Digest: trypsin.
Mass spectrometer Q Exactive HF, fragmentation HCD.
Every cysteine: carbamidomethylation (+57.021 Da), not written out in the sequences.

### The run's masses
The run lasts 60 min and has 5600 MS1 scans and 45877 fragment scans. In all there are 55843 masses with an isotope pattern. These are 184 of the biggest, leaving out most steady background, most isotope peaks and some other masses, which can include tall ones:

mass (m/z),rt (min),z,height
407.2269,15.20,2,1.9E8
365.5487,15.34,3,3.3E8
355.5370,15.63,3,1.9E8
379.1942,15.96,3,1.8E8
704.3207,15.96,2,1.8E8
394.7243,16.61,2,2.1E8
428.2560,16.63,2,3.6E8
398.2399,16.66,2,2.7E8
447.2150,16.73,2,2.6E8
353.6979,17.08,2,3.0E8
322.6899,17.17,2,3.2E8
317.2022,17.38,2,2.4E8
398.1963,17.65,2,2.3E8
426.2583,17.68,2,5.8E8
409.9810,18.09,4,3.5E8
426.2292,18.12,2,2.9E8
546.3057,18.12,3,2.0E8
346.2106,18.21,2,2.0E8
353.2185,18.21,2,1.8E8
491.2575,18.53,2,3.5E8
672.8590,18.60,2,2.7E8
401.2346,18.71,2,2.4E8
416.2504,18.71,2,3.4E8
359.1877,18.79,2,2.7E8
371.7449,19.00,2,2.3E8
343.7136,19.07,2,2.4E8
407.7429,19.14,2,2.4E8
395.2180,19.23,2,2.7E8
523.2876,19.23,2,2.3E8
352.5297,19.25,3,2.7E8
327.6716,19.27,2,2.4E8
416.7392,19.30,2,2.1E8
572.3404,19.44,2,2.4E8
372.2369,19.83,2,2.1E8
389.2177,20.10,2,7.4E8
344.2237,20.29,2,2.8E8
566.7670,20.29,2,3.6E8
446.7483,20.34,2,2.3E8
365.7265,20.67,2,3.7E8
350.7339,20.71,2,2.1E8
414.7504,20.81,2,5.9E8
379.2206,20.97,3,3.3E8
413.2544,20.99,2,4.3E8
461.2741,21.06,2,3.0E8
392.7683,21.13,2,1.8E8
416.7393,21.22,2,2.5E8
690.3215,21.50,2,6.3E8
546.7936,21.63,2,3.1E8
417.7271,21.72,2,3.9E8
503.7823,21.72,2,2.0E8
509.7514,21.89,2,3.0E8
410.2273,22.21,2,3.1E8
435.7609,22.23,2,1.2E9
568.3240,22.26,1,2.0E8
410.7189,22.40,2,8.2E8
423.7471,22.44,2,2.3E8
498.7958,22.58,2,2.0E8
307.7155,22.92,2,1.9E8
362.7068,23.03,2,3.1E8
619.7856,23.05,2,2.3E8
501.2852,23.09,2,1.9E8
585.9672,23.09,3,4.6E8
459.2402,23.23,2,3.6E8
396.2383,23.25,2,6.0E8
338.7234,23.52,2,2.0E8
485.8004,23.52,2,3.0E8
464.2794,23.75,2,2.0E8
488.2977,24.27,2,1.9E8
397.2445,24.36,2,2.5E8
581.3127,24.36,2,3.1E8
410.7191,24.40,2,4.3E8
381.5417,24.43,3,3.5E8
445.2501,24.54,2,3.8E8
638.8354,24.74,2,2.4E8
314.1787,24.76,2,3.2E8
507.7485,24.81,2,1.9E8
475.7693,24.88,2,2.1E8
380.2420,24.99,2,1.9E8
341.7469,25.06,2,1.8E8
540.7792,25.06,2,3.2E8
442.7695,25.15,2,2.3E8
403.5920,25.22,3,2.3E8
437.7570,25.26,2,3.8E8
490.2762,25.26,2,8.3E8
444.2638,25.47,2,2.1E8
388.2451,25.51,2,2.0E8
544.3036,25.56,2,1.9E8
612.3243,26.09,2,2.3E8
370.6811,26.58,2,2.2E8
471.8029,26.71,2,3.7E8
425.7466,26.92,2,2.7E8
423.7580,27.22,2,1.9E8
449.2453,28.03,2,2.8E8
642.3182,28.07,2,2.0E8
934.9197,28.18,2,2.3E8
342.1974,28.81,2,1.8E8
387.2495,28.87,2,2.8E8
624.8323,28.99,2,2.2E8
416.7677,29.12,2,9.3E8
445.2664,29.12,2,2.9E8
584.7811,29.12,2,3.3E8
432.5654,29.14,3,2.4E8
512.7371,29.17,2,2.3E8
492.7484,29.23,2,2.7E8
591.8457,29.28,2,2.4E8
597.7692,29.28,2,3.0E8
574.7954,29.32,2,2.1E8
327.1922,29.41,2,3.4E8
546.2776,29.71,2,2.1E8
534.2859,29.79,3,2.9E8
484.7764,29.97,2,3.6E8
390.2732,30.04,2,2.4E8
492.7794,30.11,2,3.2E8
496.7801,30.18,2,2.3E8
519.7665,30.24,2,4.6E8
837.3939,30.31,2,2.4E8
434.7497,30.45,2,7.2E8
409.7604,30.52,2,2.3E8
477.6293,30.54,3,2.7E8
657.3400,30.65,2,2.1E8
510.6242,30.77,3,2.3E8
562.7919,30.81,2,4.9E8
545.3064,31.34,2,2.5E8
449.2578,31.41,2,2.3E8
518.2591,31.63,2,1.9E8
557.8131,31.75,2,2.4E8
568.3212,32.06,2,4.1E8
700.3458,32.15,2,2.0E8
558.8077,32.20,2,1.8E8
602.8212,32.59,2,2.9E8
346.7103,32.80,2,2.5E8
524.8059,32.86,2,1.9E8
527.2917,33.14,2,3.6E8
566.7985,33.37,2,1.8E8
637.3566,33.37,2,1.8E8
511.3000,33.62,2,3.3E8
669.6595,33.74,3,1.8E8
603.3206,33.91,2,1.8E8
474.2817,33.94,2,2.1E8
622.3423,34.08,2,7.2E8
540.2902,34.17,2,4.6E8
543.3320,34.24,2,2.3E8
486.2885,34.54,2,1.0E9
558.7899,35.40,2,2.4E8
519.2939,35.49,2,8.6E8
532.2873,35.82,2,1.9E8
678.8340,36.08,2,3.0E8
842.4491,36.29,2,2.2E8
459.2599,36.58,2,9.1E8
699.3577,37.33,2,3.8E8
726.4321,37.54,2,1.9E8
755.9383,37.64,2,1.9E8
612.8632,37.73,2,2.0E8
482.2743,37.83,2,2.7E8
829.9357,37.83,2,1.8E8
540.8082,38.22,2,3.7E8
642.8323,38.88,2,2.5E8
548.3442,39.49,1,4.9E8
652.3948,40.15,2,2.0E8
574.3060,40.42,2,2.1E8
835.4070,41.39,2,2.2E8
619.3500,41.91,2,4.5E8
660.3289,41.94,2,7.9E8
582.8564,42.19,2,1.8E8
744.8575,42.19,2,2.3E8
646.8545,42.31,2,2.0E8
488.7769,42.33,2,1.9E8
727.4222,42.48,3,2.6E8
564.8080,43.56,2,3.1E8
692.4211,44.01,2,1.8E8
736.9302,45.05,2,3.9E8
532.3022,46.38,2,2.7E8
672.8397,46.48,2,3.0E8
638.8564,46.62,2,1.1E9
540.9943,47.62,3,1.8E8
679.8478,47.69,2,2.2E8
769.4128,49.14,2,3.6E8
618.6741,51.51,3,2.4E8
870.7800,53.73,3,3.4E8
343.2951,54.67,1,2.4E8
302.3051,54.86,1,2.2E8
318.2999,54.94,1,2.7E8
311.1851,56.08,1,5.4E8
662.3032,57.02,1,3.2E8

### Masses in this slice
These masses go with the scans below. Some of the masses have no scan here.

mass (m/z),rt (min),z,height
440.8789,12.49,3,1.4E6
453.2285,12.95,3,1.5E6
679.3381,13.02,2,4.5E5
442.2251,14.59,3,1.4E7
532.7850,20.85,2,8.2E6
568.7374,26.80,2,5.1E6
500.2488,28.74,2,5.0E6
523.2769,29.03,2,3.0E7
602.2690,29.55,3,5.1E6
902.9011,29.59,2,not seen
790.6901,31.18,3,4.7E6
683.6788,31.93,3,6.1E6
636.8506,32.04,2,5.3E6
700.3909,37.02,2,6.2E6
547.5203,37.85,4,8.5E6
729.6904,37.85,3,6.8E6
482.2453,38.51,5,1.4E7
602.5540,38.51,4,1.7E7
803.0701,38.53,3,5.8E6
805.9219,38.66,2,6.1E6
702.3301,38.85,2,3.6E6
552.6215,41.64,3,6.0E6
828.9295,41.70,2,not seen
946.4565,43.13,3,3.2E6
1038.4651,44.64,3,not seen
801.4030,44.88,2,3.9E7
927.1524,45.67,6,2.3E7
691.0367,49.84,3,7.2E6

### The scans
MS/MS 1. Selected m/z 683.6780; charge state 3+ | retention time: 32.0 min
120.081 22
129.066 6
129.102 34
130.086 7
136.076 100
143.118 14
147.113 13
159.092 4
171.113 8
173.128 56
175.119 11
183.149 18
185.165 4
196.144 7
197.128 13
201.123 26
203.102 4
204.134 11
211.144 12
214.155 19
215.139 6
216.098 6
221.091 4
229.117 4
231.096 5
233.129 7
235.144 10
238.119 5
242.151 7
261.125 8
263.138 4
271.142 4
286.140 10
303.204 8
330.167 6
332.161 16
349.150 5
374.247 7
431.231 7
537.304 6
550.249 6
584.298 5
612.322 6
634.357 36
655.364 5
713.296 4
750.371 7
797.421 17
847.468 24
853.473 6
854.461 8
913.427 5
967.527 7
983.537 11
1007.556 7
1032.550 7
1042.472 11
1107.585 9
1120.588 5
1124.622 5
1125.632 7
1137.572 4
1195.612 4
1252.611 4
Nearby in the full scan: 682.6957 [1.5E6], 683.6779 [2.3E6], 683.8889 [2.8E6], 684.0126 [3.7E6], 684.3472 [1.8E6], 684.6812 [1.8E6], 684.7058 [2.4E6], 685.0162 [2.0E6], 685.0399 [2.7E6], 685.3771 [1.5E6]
Sequence: SLEYKEYEPLYPYAVGK
P(correct): 99%
Fragment matches: y1-H2O 129.102, y1-NH3 130.086, immonium Y 136.076, internal AV-CO 143.118, y1 147.113, internal AV 171.113, a2 173.128, internal PL-CO 183.149, b2 201.123, y2 204.134, internal PL 211.144, internal YP-CO 233.129, internal YP 261.125, y3 303.204, b3 330.167, internal PYA 332.161, internal PYAV 431.231, y5 537.304, internal EYKE 550.249, y6 634.357, b6 750.371, y7 797.421, b7 913.427, y9 1007.556, b8 1042.472, b10 1252.611

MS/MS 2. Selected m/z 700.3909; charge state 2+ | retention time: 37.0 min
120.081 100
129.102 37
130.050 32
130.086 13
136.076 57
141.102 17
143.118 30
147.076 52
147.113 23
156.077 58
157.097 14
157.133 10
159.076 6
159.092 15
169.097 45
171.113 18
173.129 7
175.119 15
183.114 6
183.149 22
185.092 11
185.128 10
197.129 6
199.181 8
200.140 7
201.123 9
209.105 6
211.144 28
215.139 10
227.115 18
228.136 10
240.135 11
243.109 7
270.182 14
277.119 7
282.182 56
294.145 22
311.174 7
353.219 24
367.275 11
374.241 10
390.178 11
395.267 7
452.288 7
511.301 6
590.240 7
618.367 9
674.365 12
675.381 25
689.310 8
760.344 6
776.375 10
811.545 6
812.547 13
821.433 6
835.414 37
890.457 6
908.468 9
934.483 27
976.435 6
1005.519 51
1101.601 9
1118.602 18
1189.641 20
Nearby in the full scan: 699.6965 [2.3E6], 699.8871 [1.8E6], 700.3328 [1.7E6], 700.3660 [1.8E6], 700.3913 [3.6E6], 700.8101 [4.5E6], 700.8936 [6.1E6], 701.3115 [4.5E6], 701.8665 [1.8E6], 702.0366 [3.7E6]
Sequence: LPAIAVCGPFGAVK
P(correct): 99%
Fragment matches: immonium F 120.081, y1-H2O 129.102, y1-NH3 130.086, y1 147.113, a2 183.149, b2 211.144, internal GAV 228.136, b3 282.182, internal PAIA 353.219, y4 374.241, b4 395.267, internal PAIAV 452.288, y6 618.367, y7 675.381, y8 835.414, y9 934.483, y10 1005.519, y11 1118.602, y12 1189.641

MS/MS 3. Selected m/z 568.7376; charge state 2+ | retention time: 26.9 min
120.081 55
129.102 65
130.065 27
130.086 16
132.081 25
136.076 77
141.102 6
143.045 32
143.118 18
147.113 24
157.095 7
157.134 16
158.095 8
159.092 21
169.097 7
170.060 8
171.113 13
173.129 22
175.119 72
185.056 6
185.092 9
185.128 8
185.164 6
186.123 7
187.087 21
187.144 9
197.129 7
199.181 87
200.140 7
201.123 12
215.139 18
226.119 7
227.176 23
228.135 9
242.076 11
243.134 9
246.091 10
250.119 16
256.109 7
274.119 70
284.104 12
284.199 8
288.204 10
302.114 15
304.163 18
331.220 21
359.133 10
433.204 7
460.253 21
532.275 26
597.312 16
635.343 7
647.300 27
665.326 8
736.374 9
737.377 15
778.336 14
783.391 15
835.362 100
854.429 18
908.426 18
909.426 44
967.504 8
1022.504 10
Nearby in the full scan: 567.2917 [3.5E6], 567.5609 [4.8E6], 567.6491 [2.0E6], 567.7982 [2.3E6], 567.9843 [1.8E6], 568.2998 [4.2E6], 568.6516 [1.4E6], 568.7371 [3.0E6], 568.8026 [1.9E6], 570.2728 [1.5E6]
Sequence: DWGMDVEER
P(correct): 99%
Fragment matches: y1-NH3 158.095, immonium W 159.092, y1 175.119, a2 274.119, b2-H2O 284.104, b2 302.114, y2 304.163, b3 359.133, y3 433.204, y4 532.275, y5 647.300, y6 778.336, y7 835.362

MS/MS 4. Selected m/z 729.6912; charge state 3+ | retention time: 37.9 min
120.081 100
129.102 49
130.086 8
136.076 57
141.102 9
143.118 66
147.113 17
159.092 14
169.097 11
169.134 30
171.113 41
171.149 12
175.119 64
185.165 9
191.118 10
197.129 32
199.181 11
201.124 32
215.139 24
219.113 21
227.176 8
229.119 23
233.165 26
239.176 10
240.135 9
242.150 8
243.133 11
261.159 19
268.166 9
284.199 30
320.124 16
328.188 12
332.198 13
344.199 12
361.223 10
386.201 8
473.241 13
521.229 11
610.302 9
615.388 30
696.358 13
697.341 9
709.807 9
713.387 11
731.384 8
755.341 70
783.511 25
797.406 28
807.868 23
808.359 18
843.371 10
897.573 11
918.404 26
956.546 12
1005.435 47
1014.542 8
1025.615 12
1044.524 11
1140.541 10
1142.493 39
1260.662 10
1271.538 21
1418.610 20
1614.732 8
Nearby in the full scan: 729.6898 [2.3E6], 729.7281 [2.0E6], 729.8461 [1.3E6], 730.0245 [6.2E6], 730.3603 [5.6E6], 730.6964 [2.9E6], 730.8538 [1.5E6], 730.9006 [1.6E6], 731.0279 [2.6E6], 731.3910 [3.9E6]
Sequence: GLLFAAPVFEHSYPHCWR
P(correct): 99%
Fragment matches: immonium F 120.081, immonium Y 136.076, internal AP-CO 141.102, a2 143.118, immonium W 159.092, internal AP 169.097, internal PV-CO 169.134, b2 171.113, y1 175.119, internal FA-CO 191.118, internal PV 197.129, internal LL-CO 199.181, internal FA 219.113, internal LL 227.176, internal LF-CO 233.165, internal AAP 240.135, internal LF 261.159, internal APV 268.166, b3 284.199, internal LFA 332.198, internal PVF 344.199, internal PVFE 473.241, y3 521.229, internal PVFEH 610.302, y10²⁺ 709.807, y5 755.341, y12²⁺ 807.868, y6 918.404, y7 1005.435, y8 1142.493, y9 1271.538, y10 1418.610, y12 1614.732

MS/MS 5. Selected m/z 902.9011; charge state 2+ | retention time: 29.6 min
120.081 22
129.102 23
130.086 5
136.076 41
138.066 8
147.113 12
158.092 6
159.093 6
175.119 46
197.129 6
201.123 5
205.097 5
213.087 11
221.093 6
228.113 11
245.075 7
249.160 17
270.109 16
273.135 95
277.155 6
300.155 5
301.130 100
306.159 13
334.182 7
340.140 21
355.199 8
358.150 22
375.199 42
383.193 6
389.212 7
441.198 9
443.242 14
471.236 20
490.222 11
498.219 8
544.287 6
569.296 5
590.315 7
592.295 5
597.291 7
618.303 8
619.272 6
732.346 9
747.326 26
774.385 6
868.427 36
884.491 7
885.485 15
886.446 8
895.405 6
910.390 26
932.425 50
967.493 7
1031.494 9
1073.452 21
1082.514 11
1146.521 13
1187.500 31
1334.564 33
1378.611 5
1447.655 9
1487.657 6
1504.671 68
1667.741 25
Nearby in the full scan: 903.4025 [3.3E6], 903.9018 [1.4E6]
Sequence: HYGLFNYYGAEDAER
P(correct): 99%
Fragment matches: immonium F 120.081, immonium Y 136.076, y1-NH3 158.092, y1 175.119, internal YG 221.093, internal ED 245.075, a2 273.135, b2 301.130, b3-H2O 340.140, b3 358.150, y3 375.199, a4 443.242, b4 471.236, y4 490.222, b5 618.303, y5 619.272, b6 732.346, y7 747.326, b7 895.405, y8 910.390, y9 1073.452, y10 1187.500, y11 1334.564, y12 1447.655, y13-NH3 1487.657, y13 1504.671, y14 1667.741

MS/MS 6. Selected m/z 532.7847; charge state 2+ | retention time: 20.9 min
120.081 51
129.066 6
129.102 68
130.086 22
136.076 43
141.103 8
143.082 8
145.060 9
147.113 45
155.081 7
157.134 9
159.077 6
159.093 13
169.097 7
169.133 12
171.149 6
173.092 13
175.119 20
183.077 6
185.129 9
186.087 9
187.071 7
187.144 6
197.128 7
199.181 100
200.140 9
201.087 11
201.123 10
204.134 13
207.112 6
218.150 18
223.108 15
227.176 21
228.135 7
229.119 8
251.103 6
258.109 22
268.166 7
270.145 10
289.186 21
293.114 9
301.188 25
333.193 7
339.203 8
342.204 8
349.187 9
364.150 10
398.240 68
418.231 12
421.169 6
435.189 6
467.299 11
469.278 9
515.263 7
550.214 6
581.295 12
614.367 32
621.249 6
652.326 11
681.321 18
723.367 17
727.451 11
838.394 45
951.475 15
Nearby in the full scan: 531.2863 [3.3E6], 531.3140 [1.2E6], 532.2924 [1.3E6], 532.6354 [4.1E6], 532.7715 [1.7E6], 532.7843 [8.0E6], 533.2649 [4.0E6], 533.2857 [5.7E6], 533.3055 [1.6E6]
Sequence: ILDAAYEAAK
P(correct): 99%
Fragment matches: y1-H2O 129.102, y1-NH3 130.086, immonium Y 136.076, y1 147.113, a2 199.181, y2-H2O 200.140, y2-NH3 201.123, y2 218.150, b2 227.176, internal DAA 258.109, y3 289.186, b3 342.204, internal AYE 364.150, y4 418.231, internal DAAY 421.169, internal AAYE 435.189, y5 581.295, y6 652.326, y7 723.367, y8 838.394, y9 951.475
Likely also present: KPVAAFISGQQAPPGK (3+, m/z 532.64): y2 204.134, y3 301.188, y4 398.240, b5 467.299, y5 469.278, b6 614.367, b7 727.451

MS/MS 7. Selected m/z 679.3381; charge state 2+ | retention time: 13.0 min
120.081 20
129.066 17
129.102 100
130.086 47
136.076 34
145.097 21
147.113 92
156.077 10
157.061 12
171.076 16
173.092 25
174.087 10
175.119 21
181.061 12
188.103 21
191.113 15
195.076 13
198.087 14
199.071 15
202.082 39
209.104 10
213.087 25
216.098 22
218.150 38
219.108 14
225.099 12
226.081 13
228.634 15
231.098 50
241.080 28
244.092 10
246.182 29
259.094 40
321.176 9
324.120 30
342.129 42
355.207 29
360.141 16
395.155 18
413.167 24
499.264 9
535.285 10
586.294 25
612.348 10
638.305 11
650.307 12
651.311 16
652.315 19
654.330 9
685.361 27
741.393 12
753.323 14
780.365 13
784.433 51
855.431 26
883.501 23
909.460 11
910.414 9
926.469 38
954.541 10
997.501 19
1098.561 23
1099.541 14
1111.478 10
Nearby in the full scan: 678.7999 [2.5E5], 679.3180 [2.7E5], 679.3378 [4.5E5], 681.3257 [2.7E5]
Sequence: SNSDAVVVSTGGHK
P(correct): 99%
Fragment matches: y1-H2O 129.102, y1-NH3 130.086, y1 147.113, a2 174.087, internal TGG-H2O 198.087, b2 202.082, internal TGG 216.098, y5 499.264, y11²⁺ 535.285, y6 586.294, y7 685.361, y8 784.433, y9 883.501, y10 954.541

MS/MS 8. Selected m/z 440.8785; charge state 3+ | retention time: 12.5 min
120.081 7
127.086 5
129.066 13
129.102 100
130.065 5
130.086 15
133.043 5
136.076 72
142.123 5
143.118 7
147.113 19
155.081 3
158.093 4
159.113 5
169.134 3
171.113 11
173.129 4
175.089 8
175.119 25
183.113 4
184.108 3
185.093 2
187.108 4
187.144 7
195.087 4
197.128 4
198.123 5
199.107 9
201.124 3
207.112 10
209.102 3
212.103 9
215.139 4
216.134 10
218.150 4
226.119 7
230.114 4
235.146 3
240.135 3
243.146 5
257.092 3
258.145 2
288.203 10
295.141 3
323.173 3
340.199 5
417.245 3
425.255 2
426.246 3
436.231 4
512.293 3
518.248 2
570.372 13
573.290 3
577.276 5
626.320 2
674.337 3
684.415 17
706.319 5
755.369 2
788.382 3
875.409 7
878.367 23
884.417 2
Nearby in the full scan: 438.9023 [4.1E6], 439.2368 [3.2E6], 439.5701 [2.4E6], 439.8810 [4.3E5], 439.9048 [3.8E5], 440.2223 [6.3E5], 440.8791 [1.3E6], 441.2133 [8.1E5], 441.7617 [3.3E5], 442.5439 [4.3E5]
Sequence: GAVSKGDECELR
P(correct): 99%
Fragment matches: b2 129.066, immonium C(cam) 133.043, y1-NH3 158.093, y1 175.119, y2 288.203, y3 417.245, b5-H2O 425.255, y4 577.276, y5 706.319, y7 878.367

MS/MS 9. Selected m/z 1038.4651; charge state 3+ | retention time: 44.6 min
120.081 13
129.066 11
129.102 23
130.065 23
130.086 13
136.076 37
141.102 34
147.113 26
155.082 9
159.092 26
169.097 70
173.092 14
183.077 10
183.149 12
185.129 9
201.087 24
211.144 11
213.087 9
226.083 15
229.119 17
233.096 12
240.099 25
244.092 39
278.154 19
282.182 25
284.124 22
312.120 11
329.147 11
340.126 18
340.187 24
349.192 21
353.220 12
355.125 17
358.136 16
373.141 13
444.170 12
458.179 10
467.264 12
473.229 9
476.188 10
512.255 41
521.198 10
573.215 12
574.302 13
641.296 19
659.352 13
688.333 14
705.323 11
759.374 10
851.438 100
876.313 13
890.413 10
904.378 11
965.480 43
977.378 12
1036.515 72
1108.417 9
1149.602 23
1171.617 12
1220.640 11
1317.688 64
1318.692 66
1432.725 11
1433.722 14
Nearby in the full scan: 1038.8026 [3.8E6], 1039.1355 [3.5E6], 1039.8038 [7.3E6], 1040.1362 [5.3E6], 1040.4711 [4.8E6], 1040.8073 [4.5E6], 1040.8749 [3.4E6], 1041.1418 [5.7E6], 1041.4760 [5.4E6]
Sequence: ENNYEGWTMVEAEQDPAIANPLEYAMK
P(correct): 99%
Fragment matches: y1-H2O 129.102, y1-NH3 130.086, immonium Y 136.076, internal PA-CO 141.102, y1 147.113, immonium W 159.092, internal PA 169.097, internal EA-CO 173.092, internal EA-H2O 183.077, internal PL-CO 183.149, internal AI 185.129, internal EA 201.087, internal PL 211.144, internal DP 213.087, b2-H2O 226.083, internal VE 229.119, internal TM 233.096, b2 244.092, y2 278.154, internal PAI 282.182, internal DPA 284.124, internal AEQ 329.147, b3-H2O 340.126, internal PLE 340.187, y3 349.192, internal PAIA 353.220, b3 358.136, internal AEQD 444.170, internal PAIAN 467.264, y4 512.255, b4 521.198, y5 641.296, y12²⁺ 659.352, y7 851.438, b7-NH3 876.313, y8 965.480, b8-NH3 977.378, y9 1036.515, b9-NH3 1108.417, y10 1149.602, y11 1220.640, y12 1317.688, y12 isotope 1318.692, y13 1432.725, y13 isotope 1433.722

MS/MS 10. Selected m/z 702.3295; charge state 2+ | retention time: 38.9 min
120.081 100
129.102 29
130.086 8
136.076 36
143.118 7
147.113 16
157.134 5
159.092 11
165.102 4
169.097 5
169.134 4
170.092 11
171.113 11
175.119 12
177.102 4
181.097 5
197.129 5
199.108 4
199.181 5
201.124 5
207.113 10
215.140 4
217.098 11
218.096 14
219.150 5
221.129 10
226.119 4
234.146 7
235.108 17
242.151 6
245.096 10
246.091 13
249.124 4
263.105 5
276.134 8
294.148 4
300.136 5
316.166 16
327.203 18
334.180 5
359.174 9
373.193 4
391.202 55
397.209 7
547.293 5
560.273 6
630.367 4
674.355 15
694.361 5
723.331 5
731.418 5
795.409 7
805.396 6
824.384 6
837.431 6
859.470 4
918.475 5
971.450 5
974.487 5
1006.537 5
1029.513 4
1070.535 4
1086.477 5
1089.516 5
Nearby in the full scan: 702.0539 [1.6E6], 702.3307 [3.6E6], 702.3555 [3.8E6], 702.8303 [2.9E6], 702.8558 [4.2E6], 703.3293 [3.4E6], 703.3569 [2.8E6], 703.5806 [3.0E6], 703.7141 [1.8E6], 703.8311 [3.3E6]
Sequence: LGFDFTYYYSK
P(correct): 99%
Fragment matches: immonium F 120.081, y1-H2O 129.102, y1-NH3 130.086, immonium Y 136.076, a2 143.118, y1 147.113, b2 171.113, y2 234.146, y3 397.209, y4 560.273, y5 723.331, y6 824.384, y7 971.450, y8 1086.477

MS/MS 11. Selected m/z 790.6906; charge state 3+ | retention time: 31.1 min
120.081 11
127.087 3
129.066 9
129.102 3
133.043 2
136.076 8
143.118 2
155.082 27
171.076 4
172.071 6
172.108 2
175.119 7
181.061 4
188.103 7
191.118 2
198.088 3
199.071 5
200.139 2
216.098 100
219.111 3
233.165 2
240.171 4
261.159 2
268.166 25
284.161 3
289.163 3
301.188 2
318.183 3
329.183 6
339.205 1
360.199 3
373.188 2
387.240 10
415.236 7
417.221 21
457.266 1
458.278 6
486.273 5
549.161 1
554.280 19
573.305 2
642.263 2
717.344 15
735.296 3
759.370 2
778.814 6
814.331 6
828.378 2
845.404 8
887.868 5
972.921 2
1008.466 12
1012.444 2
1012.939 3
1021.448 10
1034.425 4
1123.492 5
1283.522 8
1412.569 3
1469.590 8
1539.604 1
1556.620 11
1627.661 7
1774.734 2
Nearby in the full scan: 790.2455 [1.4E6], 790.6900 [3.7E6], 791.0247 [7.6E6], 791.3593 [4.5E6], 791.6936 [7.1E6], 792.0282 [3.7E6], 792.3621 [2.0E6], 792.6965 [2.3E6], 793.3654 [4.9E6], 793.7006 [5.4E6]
Sequence: TNIPGLFASGECDYQYHGANR
P(correct): 99%
Fragment matches: immonium F 120.081, internal PG-CO 127.087, internal GA 129.066, immonium C(cam) 133.043, immonium Y 136.076, internal PG 155.082, y1 175.119, a2 188.103, internal FA-CO 191.118, b2-H2O 198.088, b2-NH3 199.071, b2 216.098, internal FA 219.111, internal LF-CO 233.165, internal LF 261.159, internal IPG 268.166, y2 289.163, a3 301.188, internal GLF 318.183, b3 329.183, y3 360.199, internal PGLF 415.236, y4 417.221, internal PGLFA 486.273, y5 554.280, internal PGLFAS 573.305, y10²⁺ 642.263, y6 717.344, y12²⁺ 735.296, y13²⁺ 778.814, y14²⁺ 814.331, y7-NH3 828.378, y7 845.404, y15²⁺ 887.868, y17²⁺ 972.921, y8 1008.466, y18-H2O²⁺ 1012.444, y18-NH3²⁺ 1012.939, y18²⁺ 1021.448, y9 1123.492, y10 1283.522, y11 1412.569, y12 1469.590, y13-NH3 1539.604, y13 1556.620, y14 1627.661, y15 1774.734

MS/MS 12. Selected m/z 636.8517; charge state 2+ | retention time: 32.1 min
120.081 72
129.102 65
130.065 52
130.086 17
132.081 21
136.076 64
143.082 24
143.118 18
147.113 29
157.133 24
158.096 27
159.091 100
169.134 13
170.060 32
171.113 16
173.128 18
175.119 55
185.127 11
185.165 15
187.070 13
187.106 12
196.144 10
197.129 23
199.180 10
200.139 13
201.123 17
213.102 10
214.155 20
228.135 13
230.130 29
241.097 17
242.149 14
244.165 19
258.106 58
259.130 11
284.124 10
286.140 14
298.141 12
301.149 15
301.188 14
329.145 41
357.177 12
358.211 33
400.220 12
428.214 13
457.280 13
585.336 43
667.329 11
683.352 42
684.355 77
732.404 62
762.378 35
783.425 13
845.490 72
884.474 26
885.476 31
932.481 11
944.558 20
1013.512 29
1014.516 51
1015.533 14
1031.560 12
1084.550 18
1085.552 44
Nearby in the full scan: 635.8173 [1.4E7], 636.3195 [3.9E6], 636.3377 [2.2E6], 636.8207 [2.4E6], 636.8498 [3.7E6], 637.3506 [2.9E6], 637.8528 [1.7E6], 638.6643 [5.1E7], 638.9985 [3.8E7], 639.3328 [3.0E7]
Sequence: AADAVLFGAVGGPK
P(correct): 99%
Fragment matches: immonium F 120.081, y1-H2O 129.102, y1-NH3 130.086, b2 143.082, y1 147.113, internal GAV 228.135, y2 244.165, b3 258.106, internal DAV 286.140, a4 301.149, y3 301.188, b4 329.145, internal ADAV 357.177, y4 358.211, a5 400.220, b5 428.214, y5 457.280, y7 585.336, y8 732.404, y9 845.490, y10 944.558

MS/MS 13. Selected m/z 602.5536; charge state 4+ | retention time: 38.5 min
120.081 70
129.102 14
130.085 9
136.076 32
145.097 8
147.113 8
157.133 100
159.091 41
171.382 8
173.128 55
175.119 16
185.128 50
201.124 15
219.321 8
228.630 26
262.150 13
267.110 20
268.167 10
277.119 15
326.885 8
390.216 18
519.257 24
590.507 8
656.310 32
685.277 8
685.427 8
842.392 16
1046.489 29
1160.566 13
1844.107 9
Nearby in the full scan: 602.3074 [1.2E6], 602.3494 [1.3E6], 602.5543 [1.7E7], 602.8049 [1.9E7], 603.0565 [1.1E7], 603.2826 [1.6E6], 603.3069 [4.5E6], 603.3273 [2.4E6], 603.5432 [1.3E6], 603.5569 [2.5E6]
Sequence: IATVEHEFLHALGFWHEQSR
P(correct): 90%
Fragment matches: immonium F 120.081, a2 157.133, immonium W 159.091, internal TV-CO 173.128, y1 175.119, b2 185.128, internal TV 201.124, y2 262.150, internal EH 267.110, b3-H2O 268.167, internal EF 277.119, y3 390.216, y4 519.257, y5 656.310, y6 842.392, y8 1046.489

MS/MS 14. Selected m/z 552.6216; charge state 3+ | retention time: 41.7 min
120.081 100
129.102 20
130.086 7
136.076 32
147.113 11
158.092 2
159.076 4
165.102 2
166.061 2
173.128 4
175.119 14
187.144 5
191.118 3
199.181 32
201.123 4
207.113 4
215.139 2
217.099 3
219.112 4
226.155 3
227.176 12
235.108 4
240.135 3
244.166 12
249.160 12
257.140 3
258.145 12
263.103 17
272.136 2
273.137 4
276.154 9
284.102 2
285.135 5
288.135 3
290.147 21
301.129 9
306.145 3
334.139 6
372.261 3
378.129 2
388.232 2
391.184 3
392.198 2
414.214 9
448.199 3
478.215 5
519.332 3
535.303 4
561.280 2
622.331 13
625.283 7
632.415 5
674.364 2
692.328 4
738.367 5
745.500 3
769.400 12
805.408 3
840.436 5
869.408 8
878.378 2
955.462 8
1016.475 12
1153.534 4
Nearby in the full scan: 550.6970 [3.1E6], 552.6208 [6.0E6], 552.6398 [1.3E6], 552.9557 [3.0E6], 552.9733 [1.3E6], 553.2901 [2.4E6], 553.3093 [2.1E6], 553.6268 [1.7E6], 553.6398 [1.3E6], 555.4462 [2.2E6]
Sequence: ILIYHFMLFSDEK
P(correct): 99%
Fragment matches: immonium F 120.081, y1-H2O 129.102, y1-NH3 130.086, immonium Y 136.076, y1 147.113, a2 199.181, internal FS-CO 207.113, internal FS-H2O 217.099, b2 227.176, internal FS 235.108, internal HF-CO 257.140, y2-H2O 258.145, internal YH-CO 273.137, y2 276.154, internal HF 285.135, internal YH 301.129, y3 391.184, internal FML 392.198, internal IYH 414.214, internal YHF 448.199, y4 478.215, internal IYHF 561.280, y5 625.283, y6 738.367, y7 869.408, y8 1016.475, y9 1153.534
Likely also present: IYGSFDDLLLFKPK (3+, m/z 552.64): y2 244.166, y3 372.261, y4 519.332, y5 632.415, y6 745.500

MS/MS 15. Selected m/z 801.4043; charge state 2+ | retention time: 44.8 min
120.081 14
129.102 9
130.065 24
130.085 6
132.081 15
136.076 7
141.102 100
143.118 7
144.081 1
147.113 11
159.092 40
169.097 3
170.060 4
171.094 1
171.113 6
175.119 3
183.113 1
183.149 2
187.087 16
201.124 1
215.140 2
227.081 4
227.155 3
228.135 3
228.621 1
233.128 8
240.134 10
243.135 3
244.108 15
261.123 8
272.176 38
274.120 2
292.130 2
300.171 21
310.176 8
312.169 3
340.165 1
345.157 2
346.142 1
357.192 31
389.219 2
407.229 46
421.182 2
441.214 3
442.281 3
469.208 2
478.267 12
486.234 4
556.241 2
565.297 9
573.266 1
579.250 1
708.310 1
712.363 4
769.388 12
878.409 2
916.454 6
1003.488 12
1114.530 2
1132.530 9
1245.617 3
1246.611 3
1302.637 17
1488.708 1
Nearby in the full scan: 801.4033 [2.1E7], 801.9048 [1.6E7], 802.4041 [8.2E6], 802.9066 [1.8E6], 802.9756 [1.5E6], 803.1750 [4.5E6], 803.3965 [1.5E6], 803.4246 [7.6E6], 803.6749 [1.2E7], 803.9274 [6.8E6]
Sequence: IWGLESFGFSAPYK
P(correct): 99%
Fragment matches: immonium F 120.081, y1-H2O 129.102, y1-NH3 130.085, immonium Y 136.076, internal AP-CO 141.102, internal GL-CO 143.118, y1 147.113, immonium W 159.092, internal AP 169.097, internal GL 171.113, internal LE-CO 215.140, internal PY-CO 233.128, internal LE 243.135, internal WG 244.108, internal PY 261.123, a2 272.176, internal SFG-H2O 274.120, internal SFG 292.130, b2 300.171, y2 310.176, b3 357.192, y3-H2O 389.219, y3 407.229, y4 478.267, internal WGLE 486.234, y5 565.297, y6 712.363, y7 769.388, y8 916.454, y9 1003.488, y10-H2O 1114.530, y10 1132.530, y11 1245.617, y11 isotope 1246.611, y12 1302.637, y13 1488.708

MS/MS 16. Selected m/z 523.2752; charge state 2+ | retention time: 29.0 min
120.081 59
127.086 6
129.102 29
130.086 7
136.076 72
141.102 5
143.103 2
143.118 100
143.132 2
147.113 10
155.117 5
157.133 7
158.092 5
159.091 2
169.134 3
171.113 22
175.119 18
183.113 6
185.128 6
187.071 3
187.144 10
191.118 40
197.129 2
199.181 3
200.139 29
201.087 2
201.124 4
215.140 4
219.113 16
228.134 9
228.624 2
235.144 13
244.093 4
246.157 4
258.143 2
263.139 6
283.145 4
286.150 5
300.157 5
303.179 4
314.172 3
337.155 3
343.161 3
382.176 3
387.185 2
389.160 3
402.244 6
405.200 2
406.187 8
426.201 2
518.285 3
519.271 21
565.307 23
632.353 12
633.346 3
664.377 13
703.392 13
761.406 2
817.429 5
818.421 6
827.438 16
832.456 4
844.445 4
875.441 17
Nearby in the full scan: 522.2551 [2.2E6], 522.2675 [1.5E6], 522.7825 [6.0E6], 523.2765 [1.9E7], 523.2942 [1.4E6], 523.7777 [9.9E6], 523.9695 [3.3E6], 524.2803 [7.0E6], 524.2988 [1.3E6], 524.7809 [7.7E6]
Sequence: GLGDAILCAR
P(correct): 99%
Fragment matches: a2 143.118, y1-NH3 158.092, b2 171.113, y1 175.119, a3 200.139, b3 228.134, internal GDA 244.093, y2 246.157, internal DAI 300.157, b4 343.161, y3-NH3 389.160, y3 406.187, y4 519.271, y5 632.353, y6 703.392, y7 818.421, y8 875.441

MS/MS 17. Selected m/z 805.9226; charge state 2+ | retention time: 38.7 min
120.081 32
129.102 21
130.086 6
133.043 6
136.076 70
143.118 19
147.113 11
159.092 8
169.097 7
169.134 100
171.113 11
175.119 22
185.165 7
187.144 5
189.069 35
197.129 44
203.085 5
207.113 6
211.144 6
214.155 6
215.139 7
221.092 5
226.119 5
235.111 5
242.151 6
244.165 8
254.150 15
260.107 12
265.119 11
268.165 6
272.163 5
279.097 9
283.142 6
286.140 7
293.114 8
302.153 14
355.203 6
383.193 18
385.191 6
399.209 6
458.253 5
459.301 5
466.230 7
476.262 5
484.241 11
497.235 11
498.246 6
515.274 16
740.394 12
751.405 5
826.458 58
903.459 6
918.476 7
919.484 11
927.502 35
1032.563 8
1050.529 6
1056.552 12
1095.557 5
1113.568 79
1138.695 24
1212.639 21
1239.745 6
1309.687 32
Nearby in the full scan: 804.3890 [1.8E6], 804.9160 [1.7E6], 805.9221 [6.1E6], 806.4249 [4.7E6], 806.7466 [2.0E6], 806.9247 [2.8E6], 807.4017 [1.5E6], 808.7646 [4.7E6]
Sequence: MGLPVGETPTLGPWR
P(correct): 99%
Fragment matches: immonium W 159.092, y1 175.119, b2 189.069, internal PVG 254.150, internal GLP 268.165, internal TLG 272.163, internal VGE 286.140, b3 302.153, internal PVGE 383.193, b4 399.209, y3 458.253, internal PVGET 484.241, y4-NH3 498.246, y4 515.274, y14²⁺ 740.394, y7 826.458, y8 927.502, y9 1056.552, y10-H2O 1095.557, y10 1113.568, y11 1212.639, y12 1309.687

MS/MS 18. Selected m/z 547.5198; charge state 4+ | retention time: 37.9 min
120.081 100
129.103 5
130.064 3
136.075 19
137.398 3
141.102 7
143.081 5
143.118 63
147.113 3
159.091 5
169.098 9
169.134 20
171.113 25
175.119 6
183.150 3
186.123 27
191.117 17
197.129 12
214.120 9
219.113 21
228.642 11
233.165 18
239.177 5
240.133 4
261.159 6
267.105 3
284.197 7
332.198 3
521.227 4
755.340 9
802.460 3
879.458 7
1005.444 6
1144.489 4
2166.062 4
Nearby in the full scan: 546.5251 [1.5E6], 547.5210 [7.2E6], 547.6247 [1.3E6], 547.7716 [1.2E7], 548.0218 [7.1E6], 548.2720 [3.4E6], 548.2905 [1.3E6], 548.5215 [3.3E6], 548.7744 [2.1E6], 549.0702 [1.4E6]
The same neutral mass as scan 4, at another charge and at about the same time. The peaks in common include that scan's b2, b3, y1, y3, y5 and y7.
Sequence: GLLFAAPVFEHSYPHCWR
P(correct): 90%
Fragment matches: immonium F 120.081, immonium Y 136.075, internal AP-CO 141.102, internal AA 143.081, a2 143.118, immonium W 159.091, internal AP 169.098, internal PV-CO 169.134, b2 171.113, y1 175.119, internal FA-CO 191.117, internal PV 197.129, internal FA 219.113, internal LF-CO 233.165, internal AAP 240.133, internal LF 261.159, b3 284.197, internal LFA 332.198, y3 521.227, y5 755.340, y7 1005.444

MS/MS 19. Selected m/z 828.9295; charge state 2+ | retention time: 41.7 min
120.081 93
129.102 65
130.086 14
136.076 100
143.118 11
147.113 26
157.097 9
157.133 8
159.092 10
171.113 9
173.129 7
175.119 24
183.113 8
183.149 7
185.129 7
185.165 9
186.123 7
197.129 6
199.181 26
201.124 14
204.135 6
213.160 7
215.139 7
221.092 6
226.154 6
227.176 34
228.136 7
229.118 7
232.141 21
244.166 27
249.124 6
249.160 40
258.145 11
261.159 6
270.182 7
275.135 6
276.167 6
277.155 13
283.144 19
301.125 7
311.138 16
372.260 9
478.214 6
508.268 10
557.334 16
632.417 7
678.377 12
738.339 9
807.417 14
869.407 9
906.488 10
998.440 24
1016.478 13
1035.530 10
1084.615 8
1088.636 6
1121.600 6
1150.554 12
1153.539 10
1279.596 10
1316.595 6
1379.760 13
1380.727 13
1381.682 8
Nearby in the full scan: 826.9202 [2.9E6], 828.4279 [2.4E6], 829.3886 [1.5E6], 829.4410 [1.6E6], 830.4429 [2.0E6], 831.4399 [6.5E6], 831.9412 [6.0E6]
Sequence: ILIYHFMLFSDEK at M+1
P(correct): 99%
Fragment matches: immonium F 120.081, y1-H2O 129.102, y1-NH3 130.086, immonium Y 136.076, y1 147.113, a2 199.181, b2 227.176, y2-H2O 258.145, y4 478.214, y7 869.407, y8 1016.478, y9 1153.539, y10 1316.595

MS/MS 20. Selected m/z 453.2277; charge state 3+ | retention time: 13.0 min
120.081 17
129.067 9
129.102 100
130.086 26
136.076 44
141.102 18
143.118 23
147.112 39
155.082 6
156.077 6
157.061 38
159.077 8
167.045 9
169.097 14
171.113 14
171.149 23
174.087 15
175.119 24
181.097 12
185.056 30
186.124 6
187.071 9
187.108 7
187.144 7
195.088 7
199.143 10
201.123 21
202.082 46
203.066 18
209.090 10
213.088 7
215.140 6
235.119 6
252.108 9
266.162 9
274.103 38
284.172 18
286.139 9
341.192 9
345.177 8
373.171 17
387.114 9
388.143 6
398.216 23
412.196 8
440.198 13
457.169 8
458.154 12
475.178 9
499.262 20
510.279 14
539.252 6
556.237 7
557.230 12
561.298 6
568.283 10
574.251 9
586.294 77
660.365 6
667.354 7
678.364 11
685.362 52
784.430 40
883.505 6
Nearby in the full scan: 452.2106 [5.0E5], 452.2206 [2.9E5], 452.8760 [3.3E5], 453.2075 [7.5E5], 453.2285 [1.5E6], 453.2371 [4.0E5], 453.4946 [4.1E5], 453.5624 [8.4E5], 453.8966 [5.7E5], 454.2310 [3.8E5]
The same neutral mass as scan 7, at another charge and at about the same time. The peaks in common include scan 7's b2, y1, y5, y6, y7, y8 and y9.
Sequence: SNSDAVVVSTGGHK
P(correct): 99%
Fragment matches: y1-H2O 129.102, y1-NH3 130.086, internal AV-CO 143.118, y1 147.112, internal TG 159.077, internal VS-H2O 169.097, internal AV 171.113, internal VV-CO 171.149, a2 174.087, b2-NH3 185.056, internal DA 187.071, internal VS 187.108, internal GH 195.088, internal VV 199.143, b2 202.082, internal SD 203.066, internal GGH 252.108, y2-H2O 266.162, internal SDA 274.103, y2 284.172, internal DAV 286.139, y3 341.192, internal VSTG 345.177, internal SDAV 373.171, b4-NH3 387.114, internal NSDA 388.143, y4 398.216, b5-H2O 457.169, b5-NH3 458.154, b5 475.178, y5 499.262, b6-H2O 556.237, y6-H2O 568.283, b6 574.251, y6 586.294, y7-H2O 667.354, y7 685.362, y8 784.430, y9 883.505

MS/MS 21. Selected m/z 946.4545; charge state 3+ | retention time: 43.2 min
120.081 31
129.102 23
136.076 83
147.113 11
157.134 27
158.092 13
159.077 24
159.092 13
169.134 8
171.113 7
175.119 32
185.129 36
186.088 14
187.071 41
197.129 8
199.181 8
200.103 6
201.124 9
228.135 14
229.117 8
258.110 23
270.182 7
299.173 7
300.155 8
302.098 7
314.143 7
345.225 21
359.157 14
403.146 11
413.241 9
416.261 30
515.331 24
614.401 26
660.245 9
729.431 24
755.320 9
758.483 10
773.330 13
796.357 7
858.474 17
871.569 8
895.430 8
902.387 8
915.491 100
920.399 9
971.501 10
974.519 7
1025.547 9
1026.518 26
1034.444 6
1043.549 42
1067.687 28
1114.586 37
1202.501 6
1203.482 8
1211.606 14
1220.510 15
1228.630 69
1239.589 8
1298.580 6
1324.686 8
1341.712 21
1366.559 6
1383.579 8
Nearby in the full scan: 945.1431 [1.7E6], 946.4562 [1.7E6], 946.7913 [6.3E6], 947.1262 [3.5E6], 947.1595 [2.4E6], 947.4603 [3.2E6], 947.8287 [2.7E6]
Sequence: DAATGEDLFNGEYLINAQGEDVVAGIR
P(correct): 99%
Fragment matches: immonium F 120.081, immonium Y 136.076, y1-NH3 158.092, a2 159.077, internal VA 171.113, y1 175.119, internal NA 186.088, b2 187.071, internal AQ 200.103, internal DL-CO 201.124, internal IN 228.135, internal DL 229.117, b3 258.110, internal VVA 270.182, internal INA 299.173, internal GED 302.098, y3 345.225, b4 359.157, internal TGED 403.146, y4 416.261, y5 515.331, y6 614.401, b7 660.245, y7 729.431, b8-H2O 755.320, b8 773.330, y8 858.474, b9-H2O 902.387, y9 915.491, b9 920.399, y10-H2O 1025.547, y10-NH3 1026.518, b10 1034.444, y10 1043.549, y11 1114.586, b12-H2O 1202.501, b12-NH3 1203.482, y22²⁺ 1211.606, b12 1220.510, y12 1228.630, y13-NH3 1324.686, y13 1341.712, b13-NH3 1366.559, b13 1383.579

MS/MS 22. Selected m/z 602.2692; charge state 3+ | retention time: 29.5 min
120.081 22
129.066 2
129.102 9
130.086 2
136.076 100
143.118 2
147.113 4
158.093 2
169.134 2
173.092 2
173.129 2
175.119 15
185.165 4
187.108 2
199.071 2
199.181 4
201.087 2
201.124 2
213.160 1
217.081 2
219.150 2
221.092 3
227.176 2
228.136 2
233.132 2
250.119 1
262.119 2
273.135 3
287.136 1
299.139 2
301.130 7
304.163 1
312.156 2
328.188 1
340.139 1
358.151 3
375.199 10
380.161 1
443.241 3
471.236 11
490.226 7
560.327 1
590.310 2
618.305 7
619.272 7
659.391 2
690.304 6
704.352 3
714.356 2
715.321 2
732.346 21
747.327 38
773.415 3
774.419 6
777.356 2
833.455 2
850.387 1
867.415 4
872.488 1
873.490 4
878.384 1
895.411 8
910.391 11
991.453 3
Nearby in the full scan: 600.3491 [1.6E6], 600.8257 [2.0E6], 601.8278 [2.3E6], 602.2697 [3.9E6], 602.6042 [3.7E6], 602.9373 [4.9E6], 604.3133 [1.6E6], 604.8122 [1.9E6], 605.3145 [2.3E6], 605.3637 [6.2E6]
The same neutral mass as scan 5, at another charge and at about the same time. The peaks in common include that scan's b6, b7, y1, y3, y4, y5, y7 and y8.
Sequence: HYGLFNYYGAEDAER
P(correct): 99%
Fragment matches: immonium F 120.081, internal GA 129.066, immonium Y 136.076, y1-NH3 158.093, internal AE-CO 173.092, y1 175.119, internal AE 201.087, internal YG 221.092, internal FN 262.119, a2 273.135, y2-NH3 287.136, b2 301.130, y2 304.163, b3-H2O 340.139, b3 358.151, y3 375.199, a4 443.241, b4 471.236, y4 490.226, a5 590.310, b5 618.305, y5 619.272, y6 690.304, a6 704.352, b6-NH3 715.321, b6 732.346, y7 747.327, a7 867.415, b7-NH3 878.384, b7 895.411, y8 910.391

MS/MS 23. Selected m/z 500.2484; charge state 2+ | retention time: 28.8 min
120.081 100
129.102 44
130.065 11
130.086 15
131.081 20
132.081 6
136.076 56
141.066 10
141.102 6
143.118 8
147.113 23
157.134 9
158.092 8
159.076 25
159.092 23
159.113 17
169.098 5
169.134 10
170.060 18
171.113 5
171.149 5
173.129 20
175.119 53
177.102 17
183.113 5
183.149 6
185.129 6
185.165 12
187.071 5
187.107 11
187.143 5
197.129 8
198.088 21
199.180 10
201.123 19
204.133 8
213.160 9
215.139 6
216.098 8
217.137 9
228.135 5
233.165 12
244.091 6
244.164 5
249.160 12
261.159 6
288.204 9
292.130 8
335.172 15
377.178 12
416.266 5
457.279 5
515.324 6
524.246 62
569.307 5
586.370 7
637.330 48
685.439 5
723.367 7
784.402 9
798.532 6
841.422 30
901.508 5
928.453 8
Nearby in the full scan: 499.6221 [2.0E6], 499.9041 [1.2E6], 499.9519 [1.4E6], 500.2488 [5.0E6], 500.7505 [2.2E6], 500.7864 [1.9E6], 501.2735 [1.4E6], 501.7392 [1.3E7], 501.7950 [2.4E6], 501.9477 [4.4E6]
Sequence: ASGFLFSDR
P(correct): 75%
Runners-up: anything else (25%)
Fragment matches: immonium F 120.081, a2 131.081, b2-H2O 141.066, y1-NH3 158.092, b2 159.076, y1 175.119, b3-H2O 198.088, b3 216.098, internal FL-CO 233.165, internal FL 261.159, internal SGF 292.130, y3 377.178, y4 524.246, y5 637.330, y6 784.402, y7 841.422, y8 928.453

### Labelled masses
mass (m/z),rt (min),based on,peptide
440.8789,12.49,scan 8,GAVSKGDECELR
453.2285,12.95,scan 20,SNSDAVVVSTGGHK
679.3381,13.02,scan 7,SNSDAVVVSTGGHK
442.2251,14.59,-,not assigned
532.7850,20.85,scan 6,ILDAAYEAAK
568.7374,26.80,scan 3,DWGMDVEER
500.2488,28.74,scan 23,ASGFLFSDR (uncertain)
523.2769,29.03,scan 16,GLGDAILCAR
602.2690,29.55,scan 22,HYGLFNYYGAEDAER
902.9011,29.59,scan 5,HYGLFNYYGAEDAER
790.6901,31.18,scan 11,TNIPGLFASGECDYQYHGANR
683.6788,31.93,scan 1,SLEYKEYEPLYPYAVGK
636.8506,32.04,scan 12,AADAVLFGAVGGPK
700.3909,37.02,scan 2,LPAIAVCGPFGAVK
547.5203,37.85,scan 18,GLLFAAPVFEHSYPHCWR
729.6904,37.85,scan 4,GLLFAAPVFEHSYPHCWR
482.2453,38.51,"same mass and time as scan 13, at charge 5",IATVEHEFLHALGFWHEQSR
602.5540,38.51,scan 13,IATVEHEFLHALGFWHEQSR
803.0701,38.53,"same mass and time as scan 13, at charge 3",IATVEHEFLHALGFWHEQSR
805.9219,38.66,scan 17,MGLPVGETPTLGPWR
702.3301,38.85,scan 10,LGFDFTYYYSK
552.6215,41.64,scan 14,ILIYHFMLFSDEK
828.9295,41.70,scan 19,ILIYHFMLFSDEK at M+1
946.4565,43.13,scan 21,DAATGEDLFNGEYLINAQGEDVVAGIR
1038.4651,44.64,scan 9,ENNYEGWTMVEAEQDPAIANPLEYAMK
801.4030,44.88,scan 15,IWGLESFGFSAPYK
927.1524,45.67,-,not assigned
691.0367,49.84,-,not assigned